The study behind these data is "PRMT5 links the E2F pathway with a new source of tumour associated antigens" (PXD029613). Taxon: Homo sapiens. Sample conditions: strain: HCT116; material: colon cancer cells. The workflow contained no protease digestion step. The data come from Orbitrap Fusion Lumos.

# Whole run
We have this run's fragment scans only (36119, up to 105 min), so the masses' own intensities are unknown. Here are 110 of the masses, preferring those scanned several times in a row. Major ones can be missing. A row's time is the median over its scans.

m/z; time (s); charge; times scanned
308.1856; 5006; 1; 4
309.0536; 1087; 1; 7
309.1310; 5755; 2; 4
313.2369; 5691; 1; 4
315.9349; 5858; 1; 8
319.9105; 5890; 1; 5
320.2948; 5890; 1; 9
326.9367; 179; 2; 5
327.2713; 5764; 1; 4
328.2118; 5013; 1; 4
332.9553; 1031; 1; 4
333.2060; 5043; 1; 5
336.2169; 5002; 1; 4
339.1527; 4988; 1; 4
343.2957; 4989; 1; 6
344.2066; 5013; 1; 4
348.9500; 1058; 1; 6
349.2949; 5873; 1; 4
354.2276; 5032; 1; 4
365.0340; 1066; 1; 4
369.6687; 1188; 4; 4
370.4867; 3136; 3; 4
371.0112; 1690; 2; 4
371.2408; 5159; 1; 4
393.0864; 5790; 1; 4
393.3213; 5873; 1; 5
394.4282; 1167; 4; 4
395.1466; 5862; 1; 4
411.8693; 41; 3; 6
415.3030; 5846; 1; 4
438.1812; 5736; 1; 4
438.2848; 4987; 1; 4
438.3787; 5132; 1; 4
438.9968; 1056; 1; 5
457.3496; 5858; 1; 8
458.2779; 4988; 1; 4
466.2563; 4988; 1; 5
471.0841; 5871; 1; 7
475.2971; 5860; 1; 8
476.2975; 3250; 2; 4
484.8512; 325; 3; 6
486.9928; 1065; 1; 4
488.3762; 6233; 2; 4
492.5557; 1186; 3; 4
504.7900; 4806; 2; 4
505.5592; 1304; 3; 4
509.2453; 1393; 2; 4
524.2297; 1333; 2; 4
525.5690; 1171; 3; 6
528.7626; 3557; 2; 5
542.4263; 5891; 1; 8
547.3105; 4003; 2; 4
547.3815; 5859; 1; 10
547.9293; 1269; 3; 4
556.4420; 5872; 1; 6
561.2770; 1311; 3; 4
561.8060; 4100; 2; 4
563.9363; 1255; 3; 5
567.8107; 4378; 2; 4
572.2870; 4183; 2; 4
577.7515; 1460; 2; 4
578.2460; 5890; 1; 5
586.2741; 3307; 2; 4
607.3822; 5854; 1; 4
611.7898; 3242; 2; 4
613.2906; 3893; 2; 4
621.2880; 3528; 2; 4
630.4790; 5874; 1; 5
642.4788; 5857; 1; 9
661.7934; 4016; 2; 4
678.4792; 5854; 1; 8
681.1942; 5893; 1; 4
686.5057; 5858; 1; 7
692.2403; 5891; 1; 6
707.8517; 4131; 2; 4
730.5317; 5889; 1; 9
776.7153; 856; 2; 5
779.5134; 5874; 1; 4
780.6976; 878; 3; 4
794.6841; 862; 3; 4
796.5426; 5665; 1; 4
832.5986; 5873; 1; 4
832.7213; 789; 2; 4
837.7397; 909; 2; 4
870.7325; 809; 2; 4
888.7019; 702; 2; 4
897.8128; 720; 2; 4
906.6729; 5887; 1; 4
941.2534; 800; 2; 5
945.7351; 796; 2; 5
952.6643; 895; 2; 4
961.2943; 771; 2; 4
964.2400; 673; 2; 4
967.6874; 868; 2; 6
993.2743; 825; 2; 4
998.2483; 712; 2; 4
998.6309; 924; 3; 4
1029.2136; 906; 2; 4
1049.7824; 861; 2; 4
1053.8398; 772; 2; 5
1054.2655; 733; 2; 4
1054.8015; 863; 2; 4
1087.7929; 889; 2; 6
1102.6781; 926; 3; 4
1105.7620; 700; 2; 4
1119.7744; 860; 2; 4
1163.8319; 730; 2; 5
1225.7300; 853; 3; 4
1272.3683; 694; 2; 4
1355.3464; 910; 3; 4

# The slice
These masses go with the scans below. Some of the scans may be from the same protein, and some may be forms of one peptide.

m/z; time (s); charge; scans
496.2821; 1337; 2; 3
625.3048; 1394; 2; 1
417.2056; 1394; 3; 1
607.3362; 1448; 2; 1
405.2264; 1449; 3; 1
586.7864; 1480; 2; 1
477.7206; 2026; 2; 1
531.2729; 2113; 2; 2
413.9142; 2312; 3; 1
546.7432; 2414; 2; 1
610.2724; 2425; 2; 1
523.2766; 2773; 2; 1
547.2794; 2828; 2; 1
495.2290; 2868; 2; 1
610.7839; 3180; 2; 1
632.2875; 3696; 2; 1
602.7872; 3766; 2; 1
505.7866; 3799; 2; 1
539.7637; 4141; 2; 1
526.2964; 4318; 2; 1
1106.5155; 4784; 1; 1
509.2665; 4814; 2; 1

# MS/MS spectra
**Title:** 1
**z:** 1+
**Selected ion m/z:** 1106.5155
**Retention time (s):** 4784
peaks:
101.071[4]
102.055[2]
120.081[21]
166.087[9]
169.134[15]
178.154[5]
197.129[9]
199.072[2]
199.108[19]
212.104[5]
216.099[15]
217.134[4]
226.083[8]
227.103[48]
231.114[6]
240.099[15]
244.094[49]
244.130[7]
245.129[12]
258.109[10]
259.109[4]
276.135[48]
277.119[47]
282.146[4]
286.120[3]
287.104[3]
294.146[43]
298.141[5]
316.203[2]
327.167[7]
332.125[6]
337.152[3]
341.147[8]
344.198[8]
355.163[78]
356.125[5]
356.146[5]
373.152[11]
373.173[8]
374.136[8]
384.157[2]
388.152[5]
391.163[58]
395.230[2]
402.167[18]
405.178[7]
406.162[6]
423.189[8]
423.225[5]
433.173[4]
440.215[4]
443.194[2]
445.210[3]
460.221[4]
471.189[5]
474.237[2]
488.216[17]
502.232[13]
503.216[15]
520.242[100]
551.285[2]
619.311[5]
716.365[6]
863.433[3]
Identified fragments: [(101.071, "Q immonium"), (102.055, "E immonium"), (120.081, "F immonium"), (166.087, "y1"), (169.134, "internal PV-CO"), (197.129, "internal PV"), (199.108, "internal PE-CO"), (216.099, "a2"), (217.134, "internal FP-CO"), (227.103, "internal PE"), (240.099, "internal EQ-H2O"), (244.094, "b2"), (245.129, "internal FP"), (258.109, "internal EQ"), (259.109, "internal EF-H2O"), (276.135, "y2-H2O"), (277.119, "internal EF"), (294.146, "y2"), (337.152, "internal PEQ-H2O"), (344.198, "internal FPV"), (355.163, "internal PEQ"), (391.163, "b3"), (405.178, "y3-H2O"), (423.189, "y3"), (423.225, "internal PVPE"), (460.221, "a4"), (471.189, "b4-NH3"), (488.216, "b4"), (502.232, "y4-H2O"), (503.216, "y4-NH3"), (520.242, "y4"), (551.285, "internal PVPEQ"), (619.311, "y5"), (716.365, "y6"), (863.433, "y7")]
Sequence: NEFPVPEQF
Posterior probability: 99%
Protein: Adenylyl cyclase-associated protein 1 (CAP1, Q01518)

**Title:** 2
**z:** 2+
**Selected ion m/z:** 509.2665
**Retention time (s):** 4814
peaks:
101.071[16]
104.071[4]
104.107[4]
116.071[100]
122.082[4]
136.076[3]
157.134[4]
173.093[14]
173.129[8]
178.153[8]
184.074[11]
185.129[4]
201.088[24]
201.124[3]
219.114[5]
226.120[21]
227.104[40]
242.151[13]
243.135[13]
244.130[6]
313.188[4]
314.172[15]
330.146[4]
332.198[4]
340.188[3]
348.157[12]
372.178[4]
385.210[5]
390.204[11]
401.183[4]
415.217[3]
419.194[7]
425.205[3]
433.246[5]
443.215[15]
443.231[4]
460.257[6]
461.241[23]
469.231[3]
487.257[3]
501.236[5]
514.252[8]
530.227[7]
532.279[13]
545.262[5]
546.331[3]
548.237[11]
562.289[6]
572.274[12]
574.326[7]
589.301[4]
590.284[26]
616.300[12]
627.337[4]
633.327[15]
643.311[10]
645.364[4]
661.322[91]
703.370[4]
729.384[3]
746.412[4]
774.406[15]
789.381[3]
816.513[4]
Identified fragments: [(101.071, "Q immonium"), (116.071, "y1"), (157.134, "internal AI-CO"), (173.093, "a2"), (185.129, "internal AI"), (201.088, "b2"), (219.114, "internal FA"), (226.120, "y2-H2O"), (227.104, "y2-NH3"), (242.151, "internal IQ"), (243.135, "internal EL"), (244.130, "y2"), (313.188, "internal AIQ"), (314.172, "b3"), (330.146, "internal EFA-H2O"), (332.198, "internal FAI"), (340.188, "y3-NH3"), (348.157, "internal EFA"), (372.178, "internal ELE"), (390.204, "internal LEF"), (415.217, "a4"), (425.205, "b4-H2O"), (443.215, "b4"), (460.257, "internal FAIQ"), (461.241, "internal LEFA"), (562.289, "a5"), (572.274, "b5-H2O"), (590.284, "b5"), (633.327, "a6"), (643.311, "b6-H2O"), (661.322, "b6"), (746.412, "a7"), (774.406, "b7")]
Sequence: AELEFAIQP
Posterior probability: 99%
Protein: Ezrin (EZR, P15311) (or a close relative)

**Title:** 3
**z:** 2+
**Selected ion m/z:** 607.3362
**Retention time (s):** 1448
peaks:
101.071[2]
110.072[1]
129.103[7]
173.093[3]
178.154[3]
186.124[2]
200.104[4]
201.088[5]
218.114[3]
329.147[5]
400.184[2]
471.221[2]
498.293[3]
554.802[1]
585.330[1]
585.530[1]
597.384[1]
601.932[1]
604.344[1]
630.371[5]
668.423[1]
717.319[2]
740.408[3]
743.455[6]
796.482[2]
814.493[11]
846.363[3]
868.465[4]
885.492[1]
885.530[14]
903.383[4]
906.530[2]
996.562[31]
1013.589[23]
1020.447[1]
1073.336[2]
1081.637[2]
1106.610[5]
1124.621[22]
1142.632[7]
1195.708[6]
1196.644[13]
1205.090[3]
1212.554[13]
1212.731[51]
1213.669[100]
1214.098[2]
Identified fragments: [(101.071, "Q immonium"), (173.093, "a2"), (200.104, "y2-H2O"), (201.088, "b2"), (218.114, "y2"), (329.147, "b3"), (400.184, "b4"), (471.221, "b5"), (630.371, "y5"), (740.408, "b7"), (743.455, "y6"), (814.493, "y7"), (868.465, "b8"), (885.530, "y8"), (996.562, "b9"), (1013.589, "y9"), (1106.610, "b10-H2O"), (1124.621, "b10"), (1142.632, "y10"), (1213.669, "p")]
Sequence: AEQAALRQKQA
Posterior probability: 99%
Protein: Plectin (PLEC, Q15149)

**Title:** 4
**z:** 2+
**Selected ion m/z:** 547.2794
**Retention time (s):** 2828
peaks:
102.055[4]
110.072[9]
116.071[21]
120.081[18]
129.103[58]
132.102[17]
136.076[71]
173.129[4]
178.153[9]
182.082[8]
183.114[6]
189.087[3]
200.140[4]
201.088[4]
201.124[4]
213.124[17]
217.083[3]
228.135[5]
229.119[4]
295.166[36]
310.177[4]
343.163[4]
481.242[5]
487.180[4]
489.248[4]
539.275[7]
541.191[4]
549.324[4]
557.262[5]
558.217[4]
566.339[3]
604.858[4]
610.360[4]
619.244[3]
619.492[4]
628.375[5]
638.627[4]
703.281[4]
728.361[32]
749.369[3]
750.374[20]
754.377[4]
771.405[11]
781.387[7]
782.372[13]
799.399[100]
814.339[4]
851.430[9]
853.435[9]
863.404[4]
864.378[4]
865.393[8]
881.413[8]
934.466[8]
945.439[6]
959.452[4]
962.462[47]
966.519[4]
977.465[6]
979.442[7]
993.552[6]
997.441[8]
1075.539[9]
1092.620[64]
Identified fragments: [(102.055, "E immonium"), (132.102, "y1"), (136.076, "Y immonium"), (295.166, "y2"), (728.361, "b7"), (771.405, "a8"), (781.387, "b8-H2O"), (782.372, "b8-NH3"), (799.399, "b8"), (934.466, "a9"), (945.439, "b9-NH3"), (962.462, "b9")]
Sequence: KIADENGAYL
Posterior probability: 85%
Protein: Serine hydroxymethyltransferase, cytosolic (SHMT1, P34896)

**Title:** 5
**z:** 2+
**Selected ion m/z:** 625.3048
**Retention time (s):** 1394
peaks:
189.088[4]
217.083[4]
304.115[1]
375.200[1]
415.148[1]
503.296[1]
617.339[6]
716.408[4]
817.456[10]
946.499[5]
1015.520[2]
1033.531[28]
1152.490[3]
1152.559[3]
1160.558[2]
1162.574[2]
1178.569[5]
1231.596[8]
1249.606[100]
Identified fragments: [(189.088, "a2"), (217.083, "b2"), (304.115, "b3"), (375.200, "y3"), (415.148, "b4-H2O"), (503.296, "y4"), (617.339, "y5"), (716.408, "y6"), (817.456, "y7"), (946.499, "y8"), (1015.520, "y9-H2O"), (1033.531, "y9"), (1160.558, "b10"), (1162.574, "y10"), (1249.606, "p")]
Sequence: SESETVNKERA
Posterior probability: 99%
Protein: Ankyrin repeat and LEM domain-containing protein 2 (ANKLE2, Q86XL3)

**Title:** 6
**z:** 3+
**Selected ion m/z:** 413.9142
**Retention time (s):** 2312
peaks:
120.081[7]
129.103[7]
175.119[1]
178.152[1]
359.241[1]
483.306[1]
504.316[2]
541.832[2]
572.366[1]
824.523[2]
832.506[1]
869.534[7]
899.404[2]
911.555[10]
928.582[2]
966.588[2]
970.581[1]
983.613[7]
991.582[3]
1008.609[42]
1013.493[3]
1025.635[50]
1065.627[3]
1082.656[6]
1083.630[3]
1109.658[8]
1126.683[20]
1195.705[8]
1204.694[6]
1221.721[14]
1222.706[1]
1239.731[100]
Identified fragments: [(175.119, "y1"), (359.241, "y3"), (504.316, "y9-H2O^2"), (572.366, "y5"), (824.523, "y7-NH3"), (911.555, "y8-NH3"), (928.582, "y8"), (1008.609, "y9-NH3"), (1025.635, "y9"), (1065.627, "b10"), (1109.658, "y10-NH3"), (1126.683, "y10"), (1239.731, "p")]
Sequence: [+42.0106]-ATPSLRGRLAR
Posterior probability: 99%
Protein: Small ribosomal subunit protein mS37 (CHCHD1, Q96BP2)

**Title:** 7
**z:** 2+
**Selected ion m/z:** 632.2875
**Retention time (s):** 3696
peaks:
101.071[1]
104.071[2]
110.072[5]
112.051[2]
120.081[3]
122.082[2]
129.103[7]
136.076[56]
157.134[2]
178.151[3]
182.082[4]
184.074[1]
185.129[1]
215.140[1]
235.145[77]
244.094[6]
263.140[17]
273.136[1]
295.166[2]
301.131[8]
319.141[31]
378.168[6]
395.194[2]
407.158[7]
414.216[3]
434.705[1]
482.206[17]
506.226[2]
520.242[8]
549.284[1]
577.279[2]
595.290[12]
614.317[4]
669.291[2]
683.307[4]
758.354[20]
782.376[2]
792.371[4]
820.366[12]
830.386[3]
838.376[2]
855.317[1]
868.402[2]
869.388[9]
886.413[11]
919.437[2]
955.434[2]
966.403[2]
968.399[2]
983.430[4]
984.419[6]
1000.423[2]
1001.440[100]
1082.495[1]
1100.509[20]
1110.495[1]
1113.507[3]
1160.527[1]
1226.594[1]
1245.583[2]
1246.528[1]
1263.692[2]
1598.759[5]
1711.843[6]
Identified fragments: [(101.071, "Q immonium"), (110.072, "H immonium"), (136.076, "Y immonium"), (182.082, "y1"), (235.145, "a2"), (244.094, "internal DQ"), (263.140, "b2"), (301.131, "y2-H2O"), (319.141, "y2"), (378.168, "b3"), (407.158, "internal DQY"), (414.216, "internal LYH"), (482.206, "y3"), (506.226, "b4"), (520.242, "internal DQYL"), (577.279, "y4-H2O"), (595.290, "y4"), (669.291, "b5"), (758.354, "y5"), (782.376, "b6"), (869.388, "y6-NH3"), (886.413, "y6"), (983.430, "y7-H2O"), (984.419, "y7-NH3"), (1001.440, "y7"), (1082.495, "b8"), (1100.509, "y8")]
Sequence: YVDQYLYHY
Posterior probability: 99%
Protein: Occludin (OCLN, Q16625)

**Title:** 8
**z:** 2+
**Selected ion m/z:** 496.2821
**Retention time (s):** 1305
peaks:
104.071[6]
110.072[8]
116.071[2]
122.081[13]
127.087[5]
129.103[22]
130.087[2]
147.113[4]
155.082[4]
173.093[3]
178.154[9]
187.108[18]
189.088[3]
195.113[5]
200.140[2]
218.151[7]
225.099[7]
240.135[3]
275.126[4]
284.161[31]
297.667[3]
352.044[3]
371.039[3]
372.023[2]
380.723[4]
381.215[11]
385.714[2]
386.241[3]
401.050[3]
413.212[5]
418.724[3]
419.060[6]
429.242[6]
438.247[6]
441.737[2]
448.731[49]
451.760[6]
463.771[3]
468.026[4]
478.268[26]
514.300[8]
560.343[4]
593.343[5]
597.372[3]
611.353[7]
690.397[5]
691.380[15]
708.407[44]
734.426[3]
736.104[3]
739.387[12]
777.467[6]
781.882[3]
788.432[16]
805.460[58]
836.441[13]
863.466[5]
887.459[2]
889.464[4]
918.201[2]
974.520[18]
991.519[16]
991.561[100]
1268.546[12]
Identified fragments: [(187.108, "y2"), (240.135, "b2-H2O"), (284.161, "y3"), (297.667, "b5-NH3^2"), (381.215, "y4"), (386.241, "b3"), (451.760, "b8^2"), (478.268, "y5"), (514.300, "b4"), (593.343, "b5-H2O"), (611.353, "b5"), (690.397, "b6-H2O"), (691.380, "b6-NH3"), (708.407, "b6"), (734.426, "y7"), (777.467, "a7"), (788.432, "b7-NH3"), (805.460, "b7"), (863.466, "y8"), (991.561, "p")]
Sequence: KEKQPPPPA
Posterior probability: 99%
Protein: Interferon regulatory factor 2-binding protein 2 (IRF2BP2, Q7Z5L9)

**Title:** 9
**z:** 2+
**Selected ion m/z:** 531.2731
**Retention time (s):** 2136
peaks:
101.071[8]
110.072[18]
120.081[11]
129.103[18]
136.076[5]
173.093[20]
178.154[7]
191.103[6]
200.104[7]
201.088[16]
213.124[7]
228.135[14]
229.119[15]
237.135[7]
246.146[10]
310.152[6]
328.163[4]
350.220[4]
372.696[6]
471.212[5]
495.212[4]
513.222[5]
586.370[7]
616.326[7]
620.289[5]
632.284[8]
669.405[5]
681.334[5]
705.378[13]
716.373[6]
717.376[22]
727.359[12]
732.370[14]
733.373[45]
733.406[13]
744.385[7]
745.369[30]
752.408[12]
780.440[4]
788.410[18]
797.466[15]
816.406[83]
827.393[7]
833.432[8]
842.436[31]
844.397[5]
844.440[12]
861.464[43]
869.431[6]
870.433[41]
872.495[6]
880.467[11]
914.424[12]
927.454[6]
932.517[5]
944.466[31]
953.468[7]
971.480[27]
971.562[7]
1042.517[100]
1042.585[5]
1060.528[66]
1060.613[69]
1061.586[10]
Identified fragments: [(101.071, "Q immonium"), (173.093, "a2"), (201.088, "b2"), (228.135, "y2-H2O"), (229.119, "y2-NH3"), (246.146, "y2"), (586.370, "y5"), (632.284, "b5"), (669.405, "y6-CH4SO"), (716.373, "y6-NH3"), (717.376, "a6"), (727.359, "b6-H2O"), (733.406, "y6"), (745.369, "b6"), (752.408, "b7-CH4SO"), (788.410, "a7"), (797.466, "y7-CH4SO"), (816.406, "b7"), (844.440, "y7-NH3"), (861.464, "y7"), (880.467, "b8-CH4SO"), (944.466, "b8")]
Sequence: AEQM[+15.9949]RLAQV
Posterior probability: 99%
Protein: Ubiquitin-associated protein 2 (UBAP2, Q5T6F2)

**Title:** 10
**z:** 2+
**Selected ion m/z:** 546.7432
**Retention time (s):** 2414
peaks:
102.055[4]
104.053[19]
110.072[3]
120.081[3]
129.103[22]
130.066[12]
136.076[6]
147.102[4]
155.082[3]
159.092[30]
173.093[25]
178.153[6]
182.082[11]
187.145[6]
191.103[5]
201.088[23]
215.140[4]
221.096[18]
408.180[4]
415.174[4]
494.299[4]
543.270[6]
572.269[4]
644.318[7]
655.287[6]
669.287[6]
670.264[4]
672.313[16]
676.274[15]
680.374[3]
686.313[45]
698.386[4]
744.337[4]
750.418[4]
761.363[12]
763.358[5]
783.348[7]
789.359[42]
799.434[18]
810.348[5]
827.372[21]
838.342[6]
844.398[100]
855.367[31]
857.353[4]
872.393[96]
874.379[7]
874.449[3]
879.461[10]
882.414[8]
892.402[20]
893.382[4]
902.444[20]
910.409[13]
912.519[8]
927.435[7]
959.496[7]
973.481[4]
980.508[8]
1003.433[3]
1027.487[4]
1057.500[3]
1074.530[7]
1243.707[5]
Identified fragments: [(102.055, "E immonium"), (104.053, "M immonium"), (159.092, "W immonium"), (173.093, "a2"), (201.088, "b2"), (221.096, "y2"), (415.174, "internal NNW"), (543.270, "internal KNNW"), (572.269, "b5"), (669.287, "b6-NH3"), (686.313, "b6"), (763.358, "y6"), (844.398, "a7"), (855.367, "b7-NH3"), (872.393, "b7"), (892.402, "y7"), (1003.433, "b8")]
Sequence: AEEKNNWMA
Posterior probability: 99%
Protein: Son of sevenless homolog 1 (SOS1, Q07889) (or a close relative)

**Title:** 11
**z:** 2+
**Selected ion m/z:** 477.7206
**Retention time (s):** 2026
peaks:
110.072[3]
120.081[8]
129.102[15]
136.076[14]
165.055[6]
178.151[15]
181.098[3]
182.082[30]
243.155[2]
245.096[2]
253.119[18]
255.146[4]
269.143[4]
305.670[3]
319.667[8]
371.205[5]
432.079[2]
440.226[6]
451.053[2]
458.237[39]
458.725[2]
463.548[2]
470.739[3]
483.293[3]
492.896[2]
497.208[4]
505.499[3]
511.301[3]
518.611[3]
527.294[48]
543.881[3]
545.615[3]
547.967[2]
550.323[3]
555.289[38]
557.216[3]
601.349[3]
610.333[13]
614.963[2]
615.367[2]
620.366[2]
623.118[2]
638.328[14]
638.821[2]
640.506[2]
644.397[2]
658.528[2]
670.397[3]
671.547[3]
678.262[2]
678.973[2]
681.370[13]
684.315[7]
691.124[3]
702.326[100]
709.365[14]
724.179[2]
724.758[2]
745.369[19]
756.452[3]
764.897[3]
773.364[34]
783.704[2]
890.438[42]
Identified fragments: [(136.076, "Y immonium"), (182.082, "y1"), (245.096, "internal PM[+15.9949]"), (253.119, "y2"), (269.143, "b5-H2O^2"), (371.205, "b3"), (440.226, "b4-H2O"), (458.237, "b4"), (497.208, "y4"), (527.294, "a5"), (555.289, "b5"), (638.328, "b6-CH4SO"), (684.315, "b6-H2O"), (702.326, "b6"), (709.365, "b7-CH4SO"), (745.369, "a7"), (773.364, "b7")]
Sequence: RVDSPM[+15.9949]AY
Posterior probability: 99%
Protein: Occludin (OCLN, Q16625)

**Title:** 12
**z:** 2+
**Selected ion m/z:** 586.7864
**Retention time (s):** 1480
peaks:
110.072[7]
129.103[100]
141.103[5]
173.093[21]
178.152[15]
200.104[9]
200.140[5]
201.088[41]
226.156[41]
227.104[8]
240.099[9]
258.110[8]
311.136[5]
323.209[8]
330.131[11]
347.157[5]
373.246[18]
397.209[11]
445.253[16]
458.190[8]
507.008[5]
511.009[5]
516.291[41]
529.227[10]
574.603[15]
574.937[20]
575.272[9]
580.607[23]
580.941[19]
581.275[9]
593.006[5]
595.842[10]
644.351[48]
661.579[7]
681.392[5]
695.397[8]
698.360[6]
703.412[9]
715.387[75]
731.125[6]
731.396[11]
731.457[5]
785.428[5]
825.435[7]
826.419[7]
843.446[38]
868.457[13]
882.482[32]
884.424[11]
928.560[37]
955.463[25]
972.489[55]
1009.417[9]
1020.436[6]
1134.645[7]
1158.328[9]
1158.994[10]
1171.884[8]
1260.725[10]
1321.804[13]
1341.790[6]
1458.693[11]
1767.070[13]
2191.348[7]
Identified fragments: [(173.093, "a2"), (200.104, "y2-H2O"), (201.088, "b2"), (330.131, "b3"), (445.253, "y4"), (458.190, "b4"), (516.291, "y5"), (529.227, "b5"), (644.351, "y6"), (698.360, "y7-NH3"), (715.387, "y7"), (826.419, "y8-NH3"), (843.446, "y8"), (884.424, "b8"), (955.463, "b9"), (972.489, "y9")]
Sequence: AEEQAQARAQA
Posterior probability: 99%
Protein: Plectin (PLEC, Q15149)

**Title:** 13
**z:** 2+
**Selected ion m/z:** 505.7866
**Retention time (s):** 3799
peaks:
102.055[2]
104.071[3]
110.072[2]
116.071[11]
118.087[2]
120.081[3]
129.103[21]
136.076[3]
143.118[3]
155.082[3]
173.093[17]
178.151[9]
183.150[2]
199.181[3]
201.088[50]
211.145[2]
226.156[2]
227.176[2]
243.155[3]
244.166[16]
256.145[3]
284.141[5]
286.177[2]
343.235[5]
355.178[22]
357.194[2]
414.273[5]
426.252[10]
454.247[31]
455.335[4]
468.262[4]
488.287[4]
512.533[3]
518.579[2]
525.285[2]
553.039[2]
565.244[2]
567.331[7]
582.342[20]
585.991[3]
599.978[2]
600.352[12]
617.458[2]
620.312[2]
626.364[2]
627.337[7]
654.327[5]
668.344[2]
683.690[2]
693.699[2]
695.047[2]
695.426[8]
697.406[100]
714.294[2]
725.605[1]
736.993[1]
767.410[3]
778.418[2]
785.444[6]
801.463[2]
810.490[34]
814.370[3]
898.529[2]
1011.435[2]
Identified fragments: [(102.055, "E immonium"), (116.071, "y1"), (173.093, "a2"), (183.150, "internal LP-CO"), (201.088, "b2"), (211.145, "internal LP"), (226.156, "y2-H2O"), (244.166, "y2"), (256.145, "internal PW-CO"), (284.141, "internal PW"), (286.177, "a3"), (343.235, "y3"), (355.178, "internal PWA"), (357.194, "internal WAV"), (414.273, "y4"), (454.247, "internal PWAV"), (468.262, "internal LPWA"), (582.342, "internal PWAVK"), (600.352, "y5"), (668.344, "b6"), (697.406, "y6"), (767.410, "b7"), (810.490, "y7")]
Sequence: AELPWAVKP
Posterior probability: 99%
Protein: Epidermal growth factor receptor substrate 15 (EPS15, P42566)

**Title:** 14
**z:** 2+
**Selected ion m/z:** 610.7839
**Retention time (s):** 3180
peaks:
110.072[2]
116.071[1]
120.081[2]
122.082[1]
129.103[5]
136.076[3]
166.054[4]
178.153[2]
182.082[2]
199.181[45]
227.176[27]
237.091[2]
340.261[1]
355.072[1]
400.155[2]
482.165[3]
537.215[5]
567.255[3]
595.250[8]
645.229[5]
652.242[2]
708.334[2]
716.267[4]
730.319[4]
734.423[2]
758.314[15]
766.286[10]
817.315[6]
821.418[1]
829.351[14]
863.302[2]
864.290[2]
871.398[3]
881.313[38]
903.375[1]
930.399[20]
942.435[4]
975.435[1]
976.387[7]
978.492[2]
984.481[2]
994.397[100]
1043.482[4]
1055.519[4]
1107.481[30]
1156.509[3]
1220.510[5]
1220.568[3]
Identified fragments: [(110.072, "H immonium"), (136.076, "Y immonium"), (166.054, "y1"), (199.181, "a2"), (227.176, "b2"), (237.091, "y2"), (340.261, "b3"), (400.155, "y3"), (482.165, "internal DNDH"), (537.215, "y4"), (652.242, "y5"), (766.286, "y6"), (817.315, "y7-CH4SO"), (821.418, "b7"), (863.302, "y7-H2O"), (864.290, "y7-NH3"), (881.313, "y7"), (930.399, "y8-CH4SO"), (976.387, "y8-H2O"), (984.481, "b8"), (994.397, "y8"), (1043.482, "y9-CH4SO"), (1055.519, "b9"), (1107.481, "y9"), (1220.568, "p")]
Sequence: ILLDNDHYAM[+15.9949]
Posterior probability: 99%
Protein: Lon protease homolog 2, peroxisomal (LONP2, Q86WA8)

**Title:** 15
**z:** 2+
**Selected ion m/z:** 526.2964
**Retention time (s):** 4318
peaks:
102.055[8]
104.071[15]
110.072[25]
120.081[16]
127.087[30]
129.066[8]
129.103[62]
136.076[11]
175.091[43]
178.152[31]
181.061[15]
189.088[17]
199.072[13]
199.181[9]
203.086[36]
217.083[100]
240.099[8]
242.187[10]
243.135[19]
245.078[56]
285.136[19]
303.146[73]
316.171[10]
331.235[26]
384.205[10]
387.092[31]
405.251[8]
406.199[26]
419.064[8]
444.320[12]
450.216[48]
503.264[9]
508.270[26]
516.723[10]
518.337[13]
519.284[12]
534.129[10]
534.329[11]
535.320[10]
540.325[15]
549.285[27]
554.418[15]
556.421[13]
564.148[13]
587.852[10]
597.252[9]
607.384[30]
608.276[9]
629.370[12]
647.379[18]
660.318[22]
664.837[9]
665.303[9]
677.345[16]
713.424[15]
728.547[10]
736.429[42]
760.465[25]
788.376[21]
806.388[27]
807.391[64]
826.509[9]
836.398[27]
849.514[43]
Identified fragments: [(102.055, "E immonium"), (136.076, "Y immonium"), (175.091, "a2"), (203.086, "b2"), (316.171, "b3"), (331.235, "y3"), (444.320, "y4"), (607.384, "y5"), (608.276, "b5"), (736.429, "y6"), (849.514, "y7")]
Sequence: AMLEYLKIA
Posterior probability: 99%
Protein: Ezrin (EZR, P15311)

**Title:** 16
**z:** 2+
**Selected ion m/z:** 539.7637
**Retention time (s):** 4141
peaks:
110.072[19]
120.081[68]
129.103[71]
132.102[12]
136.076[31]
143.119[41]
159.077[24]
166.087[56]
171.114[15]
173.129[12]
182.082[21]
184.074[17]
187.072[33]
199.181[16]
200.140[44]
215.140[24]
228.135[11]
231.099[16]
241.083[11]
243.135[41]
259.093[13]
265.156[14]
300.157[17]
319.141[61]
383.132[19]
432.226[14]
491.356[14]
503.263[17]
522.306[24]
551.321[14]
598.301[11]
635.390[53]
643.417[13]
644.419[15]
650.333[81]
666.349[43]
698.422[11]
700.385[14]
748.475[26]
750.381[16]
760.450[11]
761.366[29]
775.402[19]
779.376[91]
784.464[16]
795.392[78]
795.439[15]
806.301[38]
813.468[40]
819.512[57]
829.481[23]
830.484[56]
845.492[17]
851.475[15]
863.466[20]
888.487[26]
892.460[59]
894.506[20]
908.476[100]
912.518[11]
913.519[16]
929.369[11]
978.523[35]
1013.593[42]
Identified fragments: [(110.072, "H immonium"), (120.081, "F immonium"), (136.076, "Y immonium"), (159.077, "a2"), (182.082, "y1"), (187.072, "b2"), (300.157, "b3"), (319.141, "y2"), (432.226, "y3"), (503.263, "y4"), (650.333, "y5"), (761.366, "y6-H2O"), (779.376, "y6"), (892.460, "y7")]
Sequence: GEIEFAIHY
Posterior probability: 99%
Protein: Synaptotagmin-like protein 3 (SYTL3, Q4VX76)

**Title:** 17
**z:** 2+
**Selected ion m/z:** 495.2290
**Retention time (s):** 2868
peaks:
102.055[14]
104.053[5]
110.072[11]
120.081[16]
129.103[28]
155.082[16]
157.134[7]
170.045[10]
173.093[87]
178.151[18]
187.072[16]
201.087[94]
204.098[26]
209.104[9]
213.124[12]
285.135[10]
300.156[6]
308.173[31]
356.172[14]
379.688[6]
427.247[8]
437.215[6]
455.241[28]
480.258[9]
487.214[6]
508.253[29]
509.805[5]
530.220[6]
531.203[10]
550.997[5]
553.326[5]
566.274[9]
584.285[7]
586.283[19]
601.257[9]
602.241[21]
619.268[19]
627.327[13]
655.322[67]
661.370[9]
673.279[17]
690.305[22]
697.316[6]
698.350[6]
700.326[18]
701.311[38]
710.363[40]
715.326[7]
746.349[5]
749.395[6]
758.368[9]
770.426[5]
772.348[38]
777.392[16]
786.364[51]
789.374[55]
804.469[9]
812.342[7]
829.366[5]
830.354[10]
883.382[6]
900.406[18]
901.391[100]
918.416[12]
Identified fragments: [(102.055, "E immonium"), (104.053, "M immonium"), (110.072, "H immonium"), (120.081, "F immonium"), (173.093, "a2"), (187.072, "y2-NH3"), (201.087, "b2"), (204.098, "y2"), (209.104, "internal AH"), (285.135, "internal HF"), (300.156, "b3"), (308.173, "internal VAH"), (356.172, "internal AHF"), (437.215, "internal EVAH"), (455.241, "internal VAHF"), (480.258, "a5"), (487.214, "internal AHFM"), (508.253, "b5"), (530.220, "internal HFMN"), (602.241, "y5-NH3"), (619.268, "y5"), (627.327, "a6"), (655.322, "b6"), (673.279, "y6-NH3"), (690.305, "y6"), (758.368, "a7"), (772.348, "y7-NH3"), (786.364, "b7"), (789.374, "y7"), (883.382, "b8-NH3"), (900.406, "b8"), (901.391, "y8-NH3"), (918.416, "y8")]
Sequence: AEVAHFMNA
Posterior probability: 99%
Protein: 5'-nucleotidase (NT5E, P21589)

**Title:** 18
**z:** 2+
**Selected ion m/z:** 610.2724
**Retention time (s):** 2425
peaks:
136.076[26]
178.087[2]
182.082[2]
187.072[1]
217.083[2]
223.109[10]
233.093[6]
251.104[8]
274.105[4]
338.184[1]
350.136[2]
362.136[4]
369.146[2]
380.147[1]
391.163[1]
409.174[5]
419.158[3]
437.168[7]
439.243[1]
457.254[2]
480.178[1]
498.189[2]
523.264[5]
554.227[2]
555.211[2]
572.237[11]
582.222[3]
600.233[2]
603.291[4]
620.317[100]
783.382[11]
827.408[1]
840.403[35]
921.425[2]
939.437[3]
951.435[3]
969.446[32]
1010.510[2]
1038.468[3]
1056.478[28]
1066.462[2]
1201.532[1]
Identified fragments: [(136.076, "Y immonium"), (182.082, "y1"), (187.072, "internal EG"), (217.083, "internal SE"), (223.109, "a2"), (233.093, "b2-H2O"), (251.104, "b2"), (274.105, "internal SEG"), (338.184, "y2"), (350.136, "internal EGY"), (362.136, "b3-H2O"), (380.147, "b3"), (409.174, "a4"), (419.158, "b4-H2O"), (437.168, "b4"), (439.243, "internal PGQR"), (523.264, "y4"), (572.237, "a5"), (582.222, "b5-H2O"), (600.233, "b5"), (603.291, "y5-NH3"), (620.317, "y5"), (783.382, "y6"), (840.403, "y7"), (951.435, "y8-H2O"), (969.446, "y8"), (1038.468, "b9"), (1056.478, "y9")]
Sequence: YSEGYPGQRY
Posterior probability: 99%
Protein: Serine hydroxymethyltransferase, cytosolic (SHMT1, P34896)

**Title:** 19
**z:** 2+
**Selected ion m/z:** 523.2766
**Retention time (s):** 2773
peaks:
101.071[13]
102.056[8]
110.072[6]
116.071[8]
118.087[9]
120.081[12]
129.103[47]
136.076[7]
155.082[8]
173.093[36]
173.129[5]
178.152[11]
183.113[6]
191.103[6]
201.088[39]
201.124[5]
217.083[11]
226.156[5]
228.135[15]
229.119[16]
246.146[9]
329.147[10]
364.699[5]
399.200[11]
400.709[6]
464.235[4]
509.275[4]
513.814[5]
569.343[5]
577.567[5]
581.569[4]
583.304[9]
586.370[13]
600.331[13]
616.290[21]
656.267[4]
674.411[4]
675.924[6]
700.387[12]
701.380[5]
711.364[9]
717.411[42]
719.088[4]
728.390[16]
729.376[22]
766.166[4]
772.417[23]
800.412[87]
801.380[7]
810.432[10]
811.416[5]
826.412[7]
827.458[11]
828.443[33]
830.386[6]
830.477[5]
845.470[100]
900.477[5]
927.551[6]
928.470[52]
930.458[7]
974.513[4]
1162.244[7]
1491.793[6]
Relative to scan 9, this peptide measures about 15.99 Da lighter. Shared peaks include scan 9's b2, y2 and y5. Shifted by that mass: that scan's b5 to 616.290, b6 to 729.376, b7 to 800.412, b8 to 928.470, y6 to 717.411.
Identified fragments: [(101.071, "Q immonium"), (102.056, "E immonium"), (118.087, "y1"), (173.093, "a2"), (201.088, "b2"), (228.135, "y2-H2O"), (229.119, "y2-NH3"), (246.146, "y2"), (329.147, "b3"), (400.709, "b7^2"), (569.343, "y5-NH3"), (586.370, "y5"), (616.290, "b5"), (700.387, "y6-NH3"), (701.380, "a6"), (711.364, "b6-H2O"), (717.411, "y6"), (729.376, "b6"), (772.417, "a7"), (800.412, "b7"), (828.443, "y7-NH3"), (845.470, "y7"), (900.477, "a8"), (928.470, "b8"), (974.513, "y8")]
Sequence: AEQMRLAQV
Posterior probability: 99%
Protein: Ubiquitin-associated protein 2 (UBAP2, Q5T6F2)

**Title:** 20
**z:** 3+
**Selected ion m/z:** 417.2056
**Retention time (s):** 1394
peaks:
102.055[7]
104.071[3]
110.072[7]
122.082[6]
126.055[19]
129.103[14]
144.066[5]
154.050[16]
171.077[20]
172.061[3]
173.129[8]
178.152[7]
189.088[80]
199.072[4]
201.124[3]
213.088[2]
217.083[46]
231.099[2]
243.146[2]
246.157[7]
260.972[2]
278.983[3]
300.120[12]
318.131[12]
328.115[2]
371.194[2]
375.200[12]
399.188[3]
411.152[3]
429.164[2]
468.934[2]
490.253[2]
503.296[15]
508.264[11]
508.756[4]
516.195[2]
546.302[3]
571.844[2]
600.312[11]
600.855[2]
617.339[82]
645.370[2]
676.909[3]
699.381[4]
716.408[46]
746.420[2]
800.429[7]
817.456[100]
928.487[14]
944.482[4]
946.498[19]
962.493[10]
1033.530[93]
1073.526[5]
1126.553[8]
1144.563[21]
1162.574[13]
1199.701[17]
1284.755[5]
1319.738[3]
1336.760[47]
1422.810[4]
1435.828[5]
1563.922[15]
Same neutral mass as scan 5, in a different charge state and at about the same time. Recurring here: that scan's y3, y4, y5, y6, y7, y8, y9 and y10.
Identified fragments: [(102.055, "E immonium"), (173.129, "internal TV-CO"), (189.088, "a2"), (199.072, "b2-H2O"), (201.124, "internal TV"), (213.088, "internal ET-H2O"), (217.083, "b2"), (231.099, "internal ET"), (243.146, "y4-H2O^2"), (246.157, "y2"), (300.120, "internal SET-H2O"), (318.131, "internal SET"), (375.200, "y3"), (503.296, "y4"), (508.264, "y9-H2O^2"), (508.756, "y9-NH3^2"), (516.195, "b5-H2O"), (600.312, "y5-NH3"), (617.339, "y5"), (699.381, "y6-NH3"), (716.408, "y6"), (800.429, "y7-NH3"), (817.456, "y7"), (928.487, "y8-H2O"), (946.498, "y8"), (1033.530, "y9"), (1144.563, "y10-H2O"), (1162.574, "y10")]
Sequence: SESETVNKERA
Posterior probability: 99%
Protein: Ankyrin repeat and LEM domain-containing protein 2 (ANKLE2, Q86XL3)

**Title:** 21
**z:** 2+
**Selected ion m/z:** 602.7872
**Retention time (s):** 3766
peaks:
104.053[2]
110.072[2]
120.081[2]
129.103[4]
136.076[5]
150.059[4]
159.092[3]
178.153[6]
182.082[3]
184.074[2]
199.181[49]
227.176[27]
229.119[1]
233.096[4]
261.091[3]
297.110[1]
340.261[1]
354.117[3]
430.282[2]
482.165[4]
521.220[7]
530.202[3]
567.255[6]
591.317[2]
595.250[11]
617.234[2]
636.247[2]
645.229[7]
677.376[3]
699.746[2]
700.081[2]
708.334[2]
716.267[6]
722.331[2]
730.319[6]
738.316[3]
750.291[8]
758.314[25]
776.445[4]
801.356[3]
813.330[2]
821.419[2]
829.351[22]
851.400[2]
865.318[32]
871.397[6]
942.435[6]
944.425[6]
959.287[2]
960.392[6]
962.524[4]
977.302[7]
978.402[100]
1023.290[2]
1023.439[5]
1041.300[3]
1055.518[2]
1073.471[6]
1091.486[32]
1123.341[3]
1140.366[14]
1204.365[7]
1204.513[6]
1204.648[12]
Compared with scan 14, this peptide measures about 15.99 Da lighter. Shared peaks include scan 14's b2, b3, b7 and b9. Shifted by that mass: that scan's y1 to 150.059, y4 to 521.220, y5 to 636.247, y6 to 750.291, y7 to 865.318.
Identified fragments: [(104.053, "M immonium"), (110.072, "H immonium"), (136.076, "Y immonium"), (150.059, "y1"), (199.181, "a2"), (227.176, "b2"), (229.119, "internal LD"), (340.261, "b3"), (482.165, "internal DNDH"), (521.220, "y4"), (530.202, "internal NDHY"), (636.247, "y5"), (750.291, "y6"), (821.419, "b7"), (865.318, "y7"), (960.392, "y8-H2O"), (978.402, "y8"), (1055.518, "b9"), (1073.471, "y9-H2O"), (1091.486, "y9")]
Sequence: ILLDNDHYAM
Posterior probability: 99%
Protein: Lon protease homolog 2, peroxisomal (LONP2, Q86WA8)

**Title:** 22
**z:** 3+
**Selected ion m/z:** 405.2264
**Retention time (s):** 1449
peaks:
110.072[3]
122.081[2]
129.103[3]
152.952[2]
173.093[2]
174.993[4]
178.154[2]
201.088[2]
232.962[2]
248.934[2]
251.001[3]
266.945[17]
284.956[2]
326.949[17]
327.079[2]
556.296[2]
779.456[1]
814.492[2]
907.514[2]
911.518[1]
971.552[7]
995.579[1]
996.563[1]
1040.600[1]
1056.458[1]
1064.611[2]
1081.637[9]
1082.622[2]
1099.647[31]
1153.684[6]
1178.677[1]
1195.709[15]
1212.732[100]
The same neutral mass as scan 3, at another charge and at about the same time. Recurring here: scan 3's b2, b9 and y7.
Identified fragments: [(173.093, "a2"), (201.088, "b2"), (814.492, "y7"), (996.563, "b9")]
Sequence: AEQAALRQKQA
Posterior probability: 90%
Protein: Plectin (PLEC, Q15149)

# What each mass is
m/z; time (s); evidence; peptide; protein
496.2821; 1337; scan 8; KEKQPPPPA; IRF2BP2
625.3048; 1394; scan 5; SESETVNKERA; ANKLE2
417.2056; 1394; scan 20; SESETVNKERA; ANKLE2
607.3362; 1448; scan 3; AEQAALRQKQA; PLEC
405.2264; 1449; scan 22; AEQAALRQKQA; PLEC
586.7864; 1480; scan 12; AEEQAQARAQA; PLEC
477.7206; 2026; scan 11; RVDSPM[+15.9949]AY; OCLN
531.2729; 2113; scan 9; AEQM[+15.9949]RLAQV; UBAP2
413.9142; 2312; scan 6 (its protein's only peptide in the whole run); [+42.0106]-ATPSLRGRLAR; CHCHD1 (rests on one peptide)
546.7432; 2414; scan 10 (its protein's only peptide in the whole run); AEEKNNWMA; SOS1 (or a close relative) (rests on one peptide)
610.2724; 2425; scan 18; YSEGYPGQRY; SHMT1
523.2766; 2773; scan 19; AEQMRLAQV; UBAP2
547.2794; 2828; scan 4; KIADENGAYL; SHMT1
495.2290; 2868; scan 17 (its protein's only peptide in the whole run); AEVAHFMNA; NT5E (rests on one peptide)
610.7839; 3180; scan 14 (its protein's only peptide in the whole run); ILLDNDHYAM[+15.9949]; LONP2 (rests on one peptide)
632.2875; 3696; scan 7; YVDQYLYHY; OCLN
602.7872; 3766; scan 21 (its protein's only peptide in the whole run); ILLDNDHYAM; LONP2 (rests on one peptide)
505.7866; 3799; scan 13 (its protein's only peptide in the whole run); AELPWAVKP; EPS15 (rests on one peptide)
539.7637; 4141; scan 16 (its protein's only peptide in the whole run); GEIEFAIHY; SYTL3 (rests on one peptide)
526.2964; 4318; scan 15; AMLEYLKIA; EZR
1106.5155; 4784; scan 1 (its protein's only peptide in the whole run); NEFPVPEQF; CAP1 (rests on one peptide)
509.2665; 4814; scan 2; AELEFAIQP; EZR (or a close relative)

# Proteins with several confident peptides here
- Scans 2 and 15: 2 peptides of Ezrin (EZR, P15311). These scans cover residues 14-22 and 187-195 of its 586 residues. 1 of the peptides could also come from a close relative.
- Scans 3, 12 and 22: 2 peptides of Plectin (PLEC, Q15149). These scans cover residues 2258-2268 and 2289-2299 of its 4684 residues.
- Scans 4 and 18: 2 peptides of Serine hydroxymethyltransferase, cytosolic (SHMT1, P34896). These scans cover residues 73-82 and 216-225 of its 483 residues.
- Scans 7 and 11: 2 peptides of Occludin (OCLN, Q16625). These scans cover residues 228-236 and 318-325 of its 522 residues.